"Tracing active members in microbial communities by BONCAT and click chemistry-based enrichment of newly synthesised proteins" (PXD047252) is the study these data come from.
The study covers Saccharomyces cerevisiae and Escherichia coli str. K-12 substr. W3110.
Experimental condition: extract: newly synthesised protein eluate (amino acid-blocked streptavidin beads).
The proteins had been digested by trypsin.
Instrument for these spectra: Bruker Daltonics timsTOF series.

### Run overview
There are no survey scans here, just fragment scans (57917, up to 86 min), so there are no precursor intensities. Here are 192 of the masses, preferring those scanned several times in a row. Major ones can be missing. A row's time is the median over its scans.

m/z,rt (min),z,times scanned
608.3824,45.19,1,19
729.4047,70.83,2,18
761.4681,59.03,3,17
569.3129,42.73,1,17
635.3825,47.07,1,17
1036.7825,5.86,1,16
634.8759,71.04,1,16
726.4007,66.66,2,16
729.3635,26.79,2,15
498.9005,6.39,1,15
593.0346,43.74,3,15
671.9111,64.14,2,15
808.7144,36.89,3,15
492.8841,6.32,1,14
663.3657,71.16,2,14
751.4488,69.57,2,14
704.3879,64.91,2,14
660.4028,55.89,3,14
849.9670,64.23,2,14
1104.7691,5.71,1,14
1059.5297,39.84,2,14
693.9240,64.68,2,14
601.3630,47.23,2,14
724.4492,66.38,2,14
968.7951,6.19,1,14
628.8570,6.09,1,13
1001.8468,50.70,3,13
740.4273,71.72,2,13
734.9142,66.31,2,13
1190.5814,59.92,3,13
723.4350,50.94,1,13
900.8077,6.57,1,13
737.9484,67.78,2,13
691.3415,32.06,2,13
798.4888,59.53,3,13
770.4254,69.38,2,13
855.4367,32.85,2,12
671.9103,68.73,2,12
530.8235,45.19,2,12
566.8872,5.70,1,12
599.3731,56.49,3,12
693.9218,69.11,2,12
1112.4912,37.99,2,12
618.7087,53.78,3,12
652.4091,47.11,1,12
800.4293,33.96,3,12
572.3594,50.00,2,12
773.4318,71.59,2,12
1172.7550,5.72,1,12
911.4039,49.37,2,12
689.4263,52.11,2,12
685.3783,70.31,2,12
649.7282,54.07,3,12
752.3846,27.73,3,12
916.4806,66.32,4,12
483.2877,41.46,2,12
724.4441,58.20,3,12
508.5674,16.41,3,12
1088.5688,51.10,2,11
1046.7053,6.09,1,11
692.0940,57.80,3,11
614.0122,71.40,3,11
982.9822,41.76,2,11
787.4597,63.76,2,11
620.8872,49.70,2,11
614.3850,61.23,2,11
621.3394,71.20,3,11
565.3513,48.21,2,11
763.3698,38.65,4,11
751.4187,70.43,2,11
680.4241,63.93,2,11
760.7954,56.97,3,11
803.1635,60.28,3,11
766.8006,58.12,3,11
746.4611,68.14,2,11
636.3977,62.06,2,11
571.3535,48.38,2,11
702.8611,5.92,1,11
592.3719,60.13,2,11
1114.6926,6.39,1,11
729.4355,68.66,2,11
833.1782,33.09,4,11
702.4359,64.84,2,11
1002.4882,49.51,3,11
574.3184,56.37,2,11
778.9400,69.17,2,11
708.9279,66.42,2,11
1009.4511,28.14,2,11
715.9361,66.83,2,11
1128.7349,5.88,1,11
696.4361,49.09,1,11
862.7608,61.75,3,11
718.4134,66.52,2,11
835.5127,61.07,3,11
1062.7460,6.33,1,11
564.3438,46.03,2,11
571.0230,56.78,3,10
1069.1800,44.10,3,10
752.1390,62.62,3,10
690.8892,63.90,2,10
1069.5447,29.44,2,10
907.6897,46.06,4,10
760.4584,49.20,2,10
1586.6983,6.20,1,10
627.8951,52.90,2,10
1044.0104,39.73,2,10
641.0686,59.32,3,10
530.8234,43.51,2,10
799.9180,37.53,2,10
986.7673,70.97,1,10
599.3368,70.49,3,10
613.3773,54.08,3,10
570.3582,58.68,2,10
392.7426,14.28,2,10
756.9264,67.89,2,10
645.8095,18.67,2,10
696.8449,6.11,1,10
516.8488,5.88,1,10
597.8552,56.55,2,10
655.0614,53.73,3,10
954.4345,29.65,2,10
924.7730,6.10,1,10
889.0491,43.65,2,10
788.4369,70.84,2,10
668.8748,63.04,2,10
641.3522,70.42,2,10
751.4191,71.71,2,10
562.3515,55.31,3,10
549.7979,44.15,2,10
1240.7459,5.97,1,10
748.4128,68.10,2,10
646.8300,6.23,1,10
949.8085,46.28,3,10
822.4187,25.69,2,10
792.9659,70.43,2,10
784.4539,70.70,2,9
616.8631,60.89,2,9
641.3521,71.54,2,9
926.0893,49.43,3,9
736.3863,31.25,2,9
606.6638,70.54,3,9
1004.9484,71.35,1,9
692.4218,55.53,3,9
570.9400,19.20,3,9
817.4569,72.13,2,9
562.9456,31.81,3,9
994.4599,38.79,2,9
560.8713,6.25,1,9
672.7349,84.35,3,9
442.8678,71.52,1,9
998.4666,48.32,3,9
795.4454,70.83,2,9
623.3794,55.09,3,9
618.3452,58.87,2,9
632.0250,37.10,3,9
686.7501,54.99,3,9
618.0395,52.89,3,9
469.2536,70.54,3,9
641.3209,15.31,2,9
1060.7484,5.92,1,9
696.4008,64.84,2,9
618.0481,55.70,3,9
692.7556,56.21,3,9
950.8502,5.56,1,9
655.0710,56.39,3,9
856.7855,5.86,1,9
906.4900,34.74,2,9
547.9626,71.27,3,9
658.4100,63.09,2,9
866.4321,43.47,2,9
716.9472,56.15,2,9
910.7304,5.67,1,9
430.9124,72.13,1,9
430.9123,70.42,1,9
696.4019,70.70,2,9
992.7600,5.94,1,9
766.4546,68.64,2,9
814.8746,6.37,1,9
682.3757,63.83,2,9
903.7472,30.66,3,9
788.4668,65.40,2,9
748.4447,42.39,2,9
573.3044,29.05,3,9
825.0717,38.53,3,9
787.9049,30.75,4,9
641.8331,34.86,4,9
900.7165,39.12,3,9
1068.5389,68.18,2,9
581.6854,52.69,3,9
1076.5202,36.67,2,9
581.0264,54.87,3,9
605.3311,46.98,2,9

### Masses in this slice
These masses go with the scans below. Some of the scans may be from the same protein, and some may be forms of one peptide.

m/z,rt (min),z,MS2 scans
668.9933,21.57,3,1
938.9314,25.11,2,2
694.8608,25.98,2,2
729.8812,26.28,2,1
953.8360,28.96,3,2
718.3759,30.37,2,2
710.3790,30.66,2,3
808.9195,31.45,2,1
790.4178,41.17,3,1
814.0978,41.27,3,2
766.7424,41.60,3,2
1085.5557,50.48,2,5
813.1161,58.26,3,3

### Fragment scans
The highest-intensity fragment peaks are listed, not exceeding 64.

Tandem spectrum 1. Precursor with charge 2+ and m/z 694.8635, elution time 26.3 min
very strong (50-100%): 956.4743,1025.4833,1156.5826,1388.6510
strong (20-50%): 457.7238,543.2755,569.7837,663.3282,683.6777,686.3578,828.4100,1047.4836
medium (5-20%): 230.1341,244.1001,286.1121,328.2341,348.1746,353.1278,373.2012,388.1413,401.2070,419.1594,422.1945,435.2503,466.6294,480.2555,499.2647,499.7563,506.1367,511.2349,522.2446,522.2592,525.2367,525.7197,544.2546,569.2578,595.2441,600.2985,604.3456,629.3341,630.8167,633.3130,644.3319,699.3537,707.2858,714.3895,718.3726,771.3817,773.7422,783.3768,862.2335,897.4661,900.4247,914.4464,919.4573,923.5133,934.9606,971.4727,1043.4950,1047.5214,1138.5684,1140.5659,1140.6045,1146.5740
Candidates:
  VGDKVEAEQSLIT, 55%
Matched peaks:
mz,ion
699.3537,b7
828.4100,b8 +E
956.4743,b9 +Q
1043.4950,b10 +S
522.2592,b10^2+
1156.5826,b11 +L
1025.4833,b10-H2O
1138.5684,b11-H2O
569.7837,b11-H2O^2+
686.3578,precursor-NH3^2+

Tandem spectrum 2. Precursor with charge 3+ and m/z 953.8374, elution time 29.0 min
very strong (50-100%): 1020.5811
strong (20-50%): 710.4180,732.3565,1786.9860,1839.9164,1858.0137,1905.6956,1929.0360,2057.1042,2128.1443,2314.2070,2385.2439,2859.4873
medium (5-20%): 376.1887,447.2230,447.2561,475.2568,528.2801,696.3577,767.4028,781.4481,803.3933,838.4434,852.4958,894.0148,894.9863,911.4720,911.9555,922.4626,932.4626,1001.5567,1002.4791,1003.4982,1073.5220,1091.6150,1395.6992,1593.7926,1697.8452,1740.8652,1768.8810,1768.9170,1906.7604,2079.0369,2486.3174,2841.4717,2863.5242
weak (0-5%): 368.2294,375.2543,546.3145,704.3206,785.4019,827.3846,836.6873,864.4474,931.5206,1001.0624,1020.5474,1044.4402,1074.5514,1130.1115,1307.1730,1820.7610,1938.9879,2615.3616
Candidates:
  VFEVAGEAGAAAPAAKQEAAPAAAPAPAAGVK, 90%
Matched peaks:
mz,ion
710.4180,y8
781.4481,y9 +A
852.4958,y10 +A
1020.5811,y12 +PA
1091.6150,y13 +A
546.3145,y13^2+
1786.9860,y20
1858.0137,y21 +A
1929.0360,y22 +A
2057.1042,y24 +GA
2128.1443,y25 +A
2314.2070,y27 +GE
2385.2439,y28 +A
1307.1730,y30^2+ +EV
376.1887,b3 +VFE
475.2568,b4 +V
732.3565,b7 +AGE
803.3933,b8 +A
1002.4791,b11 +GAA
1073.5220,b12 +A
1697.8452,b18
1768.8810,b19 +A
1839.9164,b20 +A
2079.0369,b23 +PAA
1020.5474,y24-NH3^2+
528.2801,b5-H2O
911.4720,b20-H2O^2+
911.9555,b20-NH3^2+
447.2561,a4
2859.4873,precursor
368.2294,PAAK internal
447.2230,FEVA internal

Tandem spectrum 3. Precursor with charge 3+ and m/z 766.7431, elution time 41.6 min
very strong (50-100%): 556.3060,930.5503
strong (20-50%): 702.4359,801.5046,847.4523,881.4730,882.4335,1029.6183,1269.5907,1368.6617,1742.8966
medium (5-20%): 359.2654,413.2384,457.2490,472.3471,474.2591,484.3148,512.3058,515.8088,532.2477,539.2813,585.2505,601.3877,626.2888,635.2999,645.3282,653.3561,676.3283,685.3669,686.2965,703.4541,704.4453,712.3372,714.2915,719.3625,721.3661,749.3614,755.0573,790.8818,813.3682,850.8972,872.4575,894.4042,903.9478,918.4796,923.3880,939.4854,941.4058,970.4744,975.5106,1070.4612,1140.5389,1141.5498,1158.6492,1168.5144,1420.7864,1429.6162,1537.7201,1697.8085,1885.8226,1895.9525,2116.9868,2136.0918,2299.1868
Candidates:
  KDVNVPDIGSDEVEVTEILVK, 99%
Matched peaks:
mz,ion
359.2654,y3 +LVK
472.3471,y4 +I
601.3877,y5 +E
702.4359,y6 +T
801.5046,y7 +V
930.5503,y8 +E
1029.6183,y9 +V
1158.6492,y10 +E
1742.8966,y16
556.3060,b5
653.3561,b6 +P
881.4730,b8 +DI
1140.5389,b11 +GSD
1269.5907,b12 +E
635.2999,b12^2+
1368.6617,b13 +V
749.3614,b14^2+ +E
1697.8085,b16 +VT
970.4744,b18^2+ +EI
539.2813,b5-NH3
626.2888,b12-H2O^2+
676.3283,b13-NH3^2+
585.2505,PDIGSD internal
1141.5498,b11 isotope

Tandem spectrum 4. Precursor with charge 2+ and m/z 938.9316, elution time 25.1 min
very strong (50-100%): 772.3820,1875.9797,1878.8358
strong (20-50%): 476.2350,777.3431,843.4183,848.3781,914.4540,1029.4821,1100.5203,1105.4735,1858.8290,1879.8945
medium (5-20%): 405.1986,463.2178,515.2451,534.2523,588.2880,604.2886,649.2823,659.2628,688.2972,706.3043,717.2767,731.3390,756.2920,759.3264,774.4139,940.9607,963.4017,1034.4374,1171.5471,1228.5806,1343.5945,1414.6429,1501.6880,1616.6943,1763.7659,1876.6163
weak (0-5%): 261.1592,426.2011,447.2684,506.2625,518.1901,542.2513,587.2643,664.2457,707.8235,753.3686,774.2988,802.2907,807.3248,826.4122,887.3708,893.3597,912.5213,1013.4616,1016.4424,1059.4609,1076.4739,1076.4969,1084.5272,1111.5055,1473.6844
Candidates:
  IFDSADGAADAAPAQAEEK, 99%
Matched peaks:
mz,ion
405.1986,y3 +EEK
476.2350,y4 +A
604.2886,y5 +Q
772.3820,y7 +PA
843.4183,y8 +A
914.4540,y9 +A
1029.4821,y10 +D
515.2451,y10^2+
1100.5203,y11 +A
1171.5471,y12 +A
1228.5806,y13 +G
1343.5945,y14 +D
1414.6429,y15 +A
707.8235,y15^2+
1501.6880,y16 +S
1616.6943,y17 +D
1763.7659,y18 +F
261.1592,b2 +IF
463.2178,b4 +DS
534.2523,b5 +A
649.2823,b6 +D
706.3043,b7 +G
777.3431,b8 +A
848.3781,b9 +A
963.4017,b10 +D
1034.4374,b11 +A
1105.4735,b12 +A
587.2643,y5-NH3
542.2513,y11-NH3^2+
688.2972,b7-H2O
759.3264,b8-H2O
1016.4424,b11-H2O
506.2625,a5

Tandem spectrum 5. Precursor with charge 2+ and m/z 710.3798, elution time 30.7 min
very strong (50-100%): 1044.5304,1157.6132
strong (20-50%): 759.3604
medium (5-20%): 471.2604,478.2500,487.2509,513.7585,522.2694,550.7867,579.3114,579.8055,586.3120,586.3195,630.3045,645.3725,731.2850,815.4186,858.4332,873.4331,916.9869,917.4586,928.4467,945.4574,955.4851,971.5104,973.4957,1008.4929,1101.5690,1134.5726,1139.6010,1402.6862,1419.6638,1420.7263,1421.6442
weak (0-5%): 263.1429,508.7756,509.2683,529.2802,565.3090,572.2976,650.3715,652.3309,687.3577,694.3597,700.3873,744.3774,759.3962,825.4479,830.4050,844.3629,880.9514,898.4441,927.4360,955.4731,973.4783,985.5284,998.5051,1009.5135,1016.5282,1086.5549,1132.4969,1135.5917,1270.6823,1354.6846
Candidates:
  VSVGDKTQTGALIM, 99%
Matched peaks:
mz,ion
263.1429,y2 +IM
1134.5726,y11
586.3195,b6
687.3577,b7 +T
815.4186,b8 +Q
973.4957,b10 +TG
487.2509,b10^2+
1044.5304,b11 +A
1157.6132,b12 +L
579.3114,b12^2+
1270.6823,b13 +I
652.3309,y13-NH3^2+
955.4851,b10-H2O
478.2500,b10-H2O^2+
513.7585,b11-H2O^2+
1139.6010,b12-H2O

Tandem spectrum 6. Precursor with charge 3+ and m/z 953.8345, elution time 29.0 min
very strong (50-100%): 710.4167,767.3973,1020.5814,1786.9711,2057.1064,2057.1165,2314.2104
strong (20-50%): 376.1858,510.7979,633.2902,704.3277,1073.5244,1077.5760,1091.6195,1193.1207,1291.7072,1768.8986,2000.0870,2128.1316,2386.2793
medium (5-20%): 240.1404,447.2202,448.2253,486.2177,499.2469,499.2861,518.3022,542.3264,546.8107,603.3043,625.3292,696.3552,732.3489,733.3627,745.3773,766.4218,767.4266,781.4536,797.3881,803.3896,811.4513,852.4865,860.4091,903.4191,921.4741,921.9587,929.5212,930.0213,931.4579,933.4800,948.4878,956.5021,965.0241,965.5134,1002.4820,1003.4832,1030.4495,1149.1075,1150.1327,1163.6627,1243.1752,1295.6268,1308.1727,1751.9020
Same precursor as scan 2 and at about the same time. Shared peaks include that scan's y9, y10, y12, y13, y20, y24, y25 and y27.
Candidates:
  VFEVAGEAGAAAPAAKQEAAPAAAPAPAAGVK, 99%
Matched peaks:
mz,ion
542.3264,y6
710.4167,y8 +PA
781.4536,y9 +A
852.4865,y10 +A
1020.5814,y12 +PA
510.7979,y12^2+
1091.6195,y13 +A
1291.7072,y15 +EA
1786.9711,y20
929.5212,y21^2+ +A
965.0241,y22^2+ +A
2000.0870,y23 +A
2057.1165,y24 +G
2128.1316,y25 +A
2314.2104,y27 +GE
1193.1207,y28^2+ +A
376.1858,b3 +VFE
603.3043,b6 +VAG
732.3489,b7 +E
803.3896,b8 +A
860.4091,b9 +G
931.4579,b10 +A
1002.4820,b11 +A
1073.5244,b12 +A
1768.8986,b19
956.5021,y22-NH3^2+
1149.1075,y27-NH3^2+
447.2202,FEVA internal
625.3292,PAAKQE internal
930.0213,y21^2+ isotope

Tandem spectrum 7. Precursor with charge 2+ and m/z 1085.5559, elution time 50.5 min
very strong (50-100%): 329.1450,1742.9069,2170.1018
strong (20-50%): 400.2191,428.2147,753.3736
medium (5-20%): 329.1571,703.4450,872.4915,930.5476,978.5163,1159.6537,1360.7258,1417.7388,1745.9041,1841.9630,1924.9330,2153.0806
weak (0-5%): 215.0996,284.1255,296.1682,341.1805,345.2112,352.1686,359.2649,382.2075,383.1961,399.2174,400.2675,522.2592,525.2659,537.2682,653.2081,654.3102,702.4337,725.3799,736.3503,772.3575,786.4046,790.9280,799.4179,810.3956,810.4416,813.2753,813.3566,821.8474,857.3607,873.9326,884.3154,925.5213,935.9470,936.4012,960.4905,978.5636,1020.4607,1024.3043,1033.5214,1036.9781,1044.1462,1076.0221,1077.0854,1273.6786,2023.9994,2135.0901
Compared with scan 3, the neutral mass is about 128.11 Da lighter. Recurring here: scan 3's y3, y6, y8 and y16. Moved by the same mass: that scan's b8 to 753.3736 (b7 here).
Candidates:
  DVNVPDIGSDEVEVTEILVK, 99%
Matched peaks:
mz,ion
359.2649,y3 +LVK
702.4337,y6 +TEI
930.5476,y8 +EV
1273.6786,y11 +DEV
1360.7258,y12 +S
1417.7388,y13 +G
1742.9069,y16 +PDI
1841.9630,y17 +V
978.5163,y18^2+ +N
215.0996,b2 +DV
329.1450,b3 +N
428.2147,b4 +V
525.2659,b5 +P
753.3736,b7 +DI
810.3956,b8 +G
1924.9330,b18
2023.9994,b19 +V
736.3503,b7-NH3
400.2191,a4
725.3799,a7
2170.1018,precursor

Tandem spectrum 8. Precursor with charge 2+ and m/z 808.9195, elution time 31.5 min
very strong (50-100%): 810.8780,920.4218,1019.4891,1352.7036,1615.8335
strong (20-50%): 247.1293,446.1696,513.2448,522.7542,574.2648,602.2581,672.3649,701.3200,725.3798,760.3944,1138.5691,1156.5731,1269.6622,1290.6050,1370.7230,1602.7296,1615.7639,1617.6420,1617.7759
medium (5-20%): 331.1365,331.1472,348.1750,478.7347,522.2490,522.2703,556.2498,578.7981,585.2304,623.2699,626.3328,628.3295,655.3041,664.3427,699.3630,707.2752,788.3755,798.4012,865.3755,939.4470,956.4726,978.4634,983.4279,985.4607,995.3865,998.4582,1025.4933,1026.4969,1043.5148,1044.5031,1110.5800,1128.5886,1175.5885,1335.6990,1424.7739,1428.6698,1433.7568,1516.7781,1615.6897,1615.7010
Candidates:
  VGDKVEAEQSLITVE, 99%
Matched peaks:
mz,ion
247.1293,y2 +VE
348.1750,y3 +T
628.3295,b6
699.3630,b7 +A
956.4726,b9 +EQ
478.7347,b9^2+
1043.5148,b10 +S
522.2490,b10^2+
1156.5731,b11 +L
578.7981,b11^2+
1269.6622,b12 +I
1370.7230,b13 +T
939.4470,b9-NH3
1025.4933,b10-H2O
513.2448,b10-H2O^2+
1138.5691,b11-H2O
626.3328,b12-H2O^2+
1352.7036,b13-H2O
1128.5886,a11

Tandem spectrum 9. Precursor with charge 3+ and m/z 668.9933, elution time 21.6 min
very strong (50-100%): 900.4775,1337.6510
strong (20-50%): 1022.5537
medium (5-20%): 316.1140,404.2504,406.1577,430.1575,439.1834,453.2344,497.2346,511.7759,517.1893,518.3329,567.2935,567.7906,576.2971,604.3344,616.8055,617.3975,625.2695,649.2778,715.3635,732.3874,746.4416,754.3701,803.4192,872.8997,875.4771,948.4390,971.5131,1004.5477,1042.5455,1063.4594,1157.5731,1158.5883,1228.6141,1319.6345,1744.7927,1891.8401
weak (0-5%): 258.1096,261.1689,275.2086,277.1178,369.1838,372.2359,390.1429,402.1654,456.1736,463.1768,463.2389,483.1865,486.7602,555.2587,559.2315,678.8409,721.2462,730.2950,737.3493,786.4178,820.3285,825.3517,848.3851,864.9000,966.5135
Relative to scan 4, this peptide measures about 128.11 Da heavier. Recurring here: scan 4's b6 and b9. Shifted by that mass: scan 4's y4 to 604.3344 (y5 here), y5 to 732.3874 (y6 here), y7 to 900.4775 (y8 here), y8 to 971.5131 (y9 here), y9 to 1042.5455 (y10 here).
Candidates:
  IFDSADGAADAAPAQAEEKK, 90%
Matched peaks:
mz,ion
275.2086,y2 +KK
404.2504,y3 +E
604.3344,y5 +AE
732.3874,y6 +Q
803.4192,y7 +A
900.4775,y8 +P
971.5131,y9 +A
1042.5455,y10 +A
1157.5731,y11 +D
1228.6141,y12 +A
678.8409,y14^2+ +GA
1744.7927,y18
872.8997,y18^2+
1891.8401,y19 +F
649.2778,b6
848.3851,b9 +GAA
715.3635,y6-NH3
258.1096,AAD internal
497.2346,PAQAE internal

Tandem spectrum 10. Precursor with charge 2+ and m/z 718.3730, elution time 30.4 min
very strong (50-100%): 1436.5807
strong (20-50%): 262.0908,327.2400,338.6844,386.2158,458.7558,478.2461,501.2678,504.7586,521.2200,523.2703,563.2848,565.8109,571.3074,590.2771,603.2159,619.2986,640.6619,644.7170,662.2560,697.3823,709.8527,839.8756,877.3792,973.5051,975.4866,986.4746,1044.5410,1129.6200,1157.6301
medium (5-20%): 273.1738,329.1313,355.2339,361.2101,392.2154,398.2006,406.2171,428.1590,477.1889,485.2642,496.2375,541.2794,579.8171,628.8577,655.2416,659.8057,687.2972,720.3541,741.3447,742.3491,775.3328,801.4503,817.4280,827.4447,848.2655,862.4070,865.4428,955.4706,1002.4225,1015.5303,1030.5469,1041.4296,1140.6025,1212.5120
Candidates: no peptide assigned

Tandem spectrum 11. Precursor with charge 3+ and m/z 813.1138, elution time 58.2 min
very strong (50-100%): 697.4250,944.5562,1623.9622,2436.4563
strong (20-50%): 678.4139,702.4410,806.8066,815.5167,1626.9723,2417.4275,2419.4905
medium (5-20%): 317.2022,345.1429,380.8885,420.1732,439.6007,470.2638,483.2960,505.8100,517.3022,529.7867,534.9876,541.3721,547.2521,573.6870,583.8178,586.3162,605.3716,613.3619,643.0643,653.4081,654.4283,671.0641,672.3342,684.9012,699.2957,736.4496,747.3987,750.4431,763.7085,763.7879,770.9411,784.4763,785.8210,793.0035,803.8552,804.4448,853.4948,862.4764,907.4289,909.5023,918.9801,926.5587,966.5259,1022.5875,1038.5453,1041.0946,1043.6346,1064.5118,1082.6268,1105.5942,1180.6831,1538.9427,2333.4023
Candidates:
  [+43.0058]-AIEIKVPDIGADEVEITEILVK, 80%
Matched peaks:
mz,ion
702.4410,y6
815.5167,y7 +I
944.5562,y8 +E
1043.6346,y9 +V
1041.0946,y19^2+
1105.5942,y20^2+ +E
470.2638,b4
697.4250,b6 +KV
909.5023,b8 +PD
1022.5875,b9 +I
747.3987,b14^2+
918.9801,b17^2+ +EIT
926.5587,y8-H2O

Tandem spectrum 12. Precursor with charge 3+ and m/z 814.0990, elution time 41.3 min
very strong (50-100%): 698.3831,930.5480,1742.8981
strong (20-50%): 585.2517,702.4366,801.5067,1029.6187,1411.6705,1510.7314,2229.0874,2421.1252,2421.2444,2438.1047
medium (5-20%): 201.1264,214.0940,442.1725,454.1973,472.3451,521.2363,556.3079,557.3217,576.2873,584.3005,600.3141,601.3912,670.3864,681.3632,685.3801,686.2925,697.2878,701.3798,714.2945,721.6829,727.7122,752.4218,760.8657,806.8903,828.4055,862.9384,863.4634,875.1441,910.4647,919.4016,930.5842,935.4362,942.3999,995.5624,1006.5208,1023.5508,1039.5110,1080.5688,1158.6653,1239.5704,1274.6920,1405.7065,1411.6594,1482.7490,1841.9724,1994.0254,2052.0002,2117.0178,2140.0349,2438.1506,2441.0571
Against scan 3, this peptide measures about 142.07 Da heavier. Recurring here: that scan's y4, y5, y6, y7, y8, y9, y10 and y16. Moved by the same mass: that scan's b5 to 698.3831 (b7 here), b8 to 1023.5508 (b10 here), b12 to 1411.6705 (b14 here), b13 to 1510.7314 (b15 here).
Candidates:
  AAKDVNVPDIGSDEVEVTEILVK, 99%
Matched peaks:
mz,ion
472.3451,y4
601.3912,y5 +E
702.4366,y6 +T
801.5067,y7 +V
930.5480,y8 +E
1029.6187,y9 +V
1158.6653,y10 +E
1742.8981,y16
1841.9724,y17 +V
698.3831,b7
910.4647,b9 +PD
1023.5508,b10 +I
1080.5688,b11 +G
584.3005,b12^2+ +S
1411.6705,b14 +DE
1510.7314,b15 +V
862.9384,y16-H2O^2+
681.3632,b7-NH3
1006.5208,b10-NH3
670.3864,a7
1482.7490,a15
585.2517,PDIGSD internal

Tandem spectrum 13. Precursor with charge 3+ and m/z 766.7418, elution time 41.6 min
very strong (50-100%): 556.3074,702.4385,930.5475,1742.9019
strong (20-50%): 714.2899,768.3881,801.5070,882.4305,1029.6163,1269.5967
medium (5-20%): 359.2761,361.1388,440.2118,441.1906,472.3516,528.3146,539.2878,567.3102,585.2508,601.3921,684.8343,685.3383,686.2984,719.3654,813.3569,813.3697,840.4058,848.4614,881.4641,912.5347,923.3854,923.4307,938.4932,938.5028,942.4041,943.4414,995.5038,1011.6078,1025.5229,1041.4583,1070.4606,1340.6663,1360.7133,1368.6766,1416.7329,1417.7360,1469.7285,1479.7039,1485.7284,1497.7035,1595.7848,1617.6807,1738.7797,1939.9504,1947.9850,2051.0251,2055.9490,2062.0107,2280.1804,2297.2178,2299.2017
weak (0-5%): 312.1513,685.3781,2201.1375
The same precursor as scan 3 and at about the same time. Recurring here: that scan's b12, y4, y5, y6, y7, y8, y9 and y16.
Candidates:
  KDVNVPDIGSDEVEVTEILVK, 99%
Matched peaks:
mz,ion
472.3516,y4
601.3921,y5 +E
702.4385,y6 +T
801.5070,y7 +V
930.5475,y8 +E
1029.6163,y9 +V
1360.7133,y12 +SDE
1417.7360,y13 +G
1742.9019,y16 +PDI
556.3074,b5
768.3881,b7 +PD
881.4641,b8 +I
938.4932,b9 +G
1025.5229,b10 +S
1269.5967,b12 +DE
684.8343,b13^2+ +V
1497.7035,b14 +E
1939.9504,b18
912.5347,y8-H2O
1011.6078,y9-H2O
440.2118,b4-NH3
1479.7039,b14-H2O
840.4058,b16-H2O^2+
528.3146,a5
585.2508,PDIGSD internal

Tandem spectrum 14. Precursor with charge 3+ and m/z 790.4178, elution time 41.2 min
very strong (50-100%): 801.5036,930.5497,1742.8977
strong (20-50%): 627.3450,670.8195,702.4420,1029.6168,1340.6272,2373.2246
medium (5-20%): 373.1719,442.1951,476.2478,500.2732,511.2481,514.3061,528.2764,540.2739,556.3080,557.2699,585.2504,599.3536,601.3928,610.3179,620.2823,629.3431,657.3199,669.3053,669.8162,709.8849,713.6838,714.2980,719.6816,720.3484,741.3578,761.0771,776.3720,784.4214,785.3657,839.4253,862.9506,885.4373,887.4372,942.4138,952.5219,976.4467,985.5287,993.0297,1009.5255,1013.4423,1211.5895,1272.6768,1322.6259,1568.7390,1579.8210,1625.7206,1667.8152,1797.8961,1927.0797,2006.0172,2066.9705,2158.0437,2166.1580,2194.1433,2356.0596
Relative to scan 3, the neutral mass is about 71.02 Da heavier. Shared peaks include that scan's y5, y6, y7, y8, y9 and y16. Moved by the same mass, divided by the ion's charge: scan 3's b5 to 627.3450 (b6 here), b11 to 1211.5895 (b12 here), b12 to 1340.6272 (b13 here), b12^2+ to 670.8195 (b13^2+ here).
Candidates:
  AKDVNVPDIGSDEVEVTEILVK, 99%
Matched peaks:
mz,ion
601.3928,y5
702.4420,y6 +T
801.5036,y7 +V
930.5497,y8 +E
1029.6168,y9 +V
1742.8977,y16
528.2764,b5
627.3450,b6 +V
839.4253,b8 +PD
952.5219,b9 +I
1009.5255,b10 +G
1211.5895,b12 +SD
1340.6272,b13 +E
670.8195,b13^2+
720.3484,b14^2+ +V
1568.7390,b15 +E
1667.8152,b16 +V
862.9506,y16-H2O^2+
511.2481,b5-NH3
610.3179,b6-NH3
540.2739,b11-NH3^2+
1322.6259,b13-H2O
776.3720,b15-NH3^2+
599.3536,a6
784.4214,precursor-H2O^3+
373.1719,DIGS internal
585.2504,PDIGSD internal

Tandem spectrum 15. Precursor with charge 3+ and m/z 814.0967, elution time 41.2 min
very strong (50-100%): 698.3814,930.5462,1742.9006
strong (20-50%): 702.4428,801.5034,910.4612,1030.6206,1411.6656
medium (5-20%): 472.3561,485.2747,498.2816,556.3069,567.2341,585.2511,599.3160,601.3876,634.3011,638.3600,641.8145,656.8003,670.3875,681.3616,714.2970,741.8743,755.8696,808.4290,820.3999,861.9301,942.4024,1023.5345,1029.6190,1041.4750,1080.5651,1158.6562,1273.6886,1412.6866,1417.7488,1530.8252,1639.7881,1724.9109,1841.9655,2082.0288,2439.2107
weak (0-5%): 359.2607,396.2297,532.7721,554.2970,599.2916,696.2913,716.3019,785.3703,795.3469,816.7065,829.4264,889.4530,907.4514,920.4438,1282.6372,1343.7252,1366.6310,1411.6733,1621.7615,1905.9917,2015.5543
The same precursor as scan 12 and at about the same time. The peaks in common include that scan's y5, y6, y7, y8, y9, y10, y16 and y17.
Candidates:
  AAKDVNVPDIGSDEVEVTEILVK, 99%
Matched peaks:
mz,ion
359.2607,y3 +LVK
472.3561,y4 +I
601.3876,y5 +E
702.4428,y6 +T
801.5034,y7 +V
930.5462,y8 +E
1029.6190,y9 +V
1158.6562,y10 +E
1273.6886,y11 +D
1417.7488,y13 +GS
1530.8252,y14 +I
1742.9006,y16 +PD
1841.9655,y17 +V
485.2747,b5
599.3160,b6 +N
698.3814,b7 +V
910.4612,b9 +PD
1023.5345,b10 +I
1080.5651,b11 +G
1282.6372,b13 +SD
641.8145,b13^2+
1411.6733,b14 +E
755.8696,b15^2+ +V
1639.7881,b16 +E
820.3999,b16^2+
920.4438,b18^2+ +VT
2082.0288,b20 +EI
1724.9109,y16-H2O
681.3616,b7-NH3
1621.7615,b16-H2O
670.3875,a7
808.4290,precursor-NH3^3+
585.2511,PDIGSD internal
1412.6866,b14 isotope

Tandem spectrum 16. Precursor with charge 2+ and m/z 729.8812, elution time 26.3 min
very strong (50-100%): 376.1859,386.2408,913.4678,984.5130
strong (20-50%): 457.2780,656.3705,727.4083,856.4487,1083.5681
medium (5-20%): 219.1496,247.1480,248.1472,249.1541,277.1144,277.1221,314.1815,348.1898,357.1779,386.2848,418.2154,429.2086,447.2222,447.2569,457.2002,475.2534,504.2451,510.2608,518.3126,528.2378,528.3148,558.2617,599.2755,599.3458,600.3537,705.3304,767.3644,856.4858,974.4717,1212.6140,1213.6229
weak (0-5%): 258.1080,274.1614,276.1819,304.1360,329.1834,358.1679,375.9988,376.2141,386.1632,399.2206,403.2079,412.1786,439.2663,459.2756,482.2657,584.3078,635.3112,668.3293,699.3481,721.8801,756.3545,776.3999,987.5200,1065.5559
Relative to scan 6, this peptide measures about 1400.73 Da lighter. Recurring here: that scan's b3. Shifted by that mass: that scan's y20 to 386.2408 (y4 here), y23 to 599.3458 (y7 here), y24 to 656.3705 (y8 here), y25 to 727.4083 (y9 here), y27 to 913.4678 (y11 here).
Candidates:
  VFEVAGEAGAAAPAAK, 99%
Matched peaks:
mz,ion
386.2408,y4
457.2780,y5 +A
528.3148,y6 +A
599.3458,y7 +A
656.3705,y8 +G
727.4083,y9 +A
856.4487,y10 +E
913.4678,y11 +G
984.5130,y12 +A
1083.5681,y13 +V
1212.6140,y14 +E
247.1480,b2 +VF
376.1859,b3 +E
475.2534,b4 +V
1065.5559,y13-H2O
219.1496,a2
348.1898,a3
447.2569,a4
258.1080,AGE internal
357.1779,EVAG internal
447.2222,FEVA internal

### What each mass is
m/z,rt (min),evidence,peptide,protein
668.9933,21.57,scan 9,IFDSADGAADAAPAQAEEKK,aceF
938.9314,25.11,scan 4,IFDSADGAADAAPAQAEEK,aceF
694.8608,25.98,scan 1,VGDKVEAEQSLIT (uncertain),"aceF, if the peptide is right"
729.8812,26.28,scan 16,VFEVAGEAGAAAPAAK,aceF
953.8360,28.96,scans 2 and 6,VFEVAGEAGAAAPAAKQEAAPAAAPAPAAGVK,aceF
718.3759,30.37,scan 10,no label,-
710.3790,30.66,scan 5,VSVGDKTQTGALIM,aceF
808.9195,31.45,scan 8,VGDKVEAEQSLITVE,aceF
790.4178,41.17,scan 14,AKDVNVPDIGSDEVEVTEILVK,aceF
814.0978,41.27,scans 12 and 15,AAKDVNVPDIGSDEVEVTEILVK,aceF
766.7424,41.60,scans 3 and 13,KDVNVPDIGSDEVEVTEILVK,aceF
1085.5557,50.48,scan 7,DVNVPDIGSDEVEVTEILVK,aceF
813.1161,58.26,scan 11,[+43.0058]-AIEIKVPDIGADEVEITEILVK (uncertain),"aceF, if the peptide is right"

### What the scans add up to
- Scans 2, 3, 4, 5, 6, 7, 8, 9, 12, 13, 14, 15 and 16: 10 peptides of Dihydrolipoyllysine-residue acetyltransferase component of pyruvate dehydrogenase complex (aceF, P06959). These scans cover residues 24-38, 59-92, 104-126 and 176-207 of its 630 residues. Scans 1 and 11 may belong here too.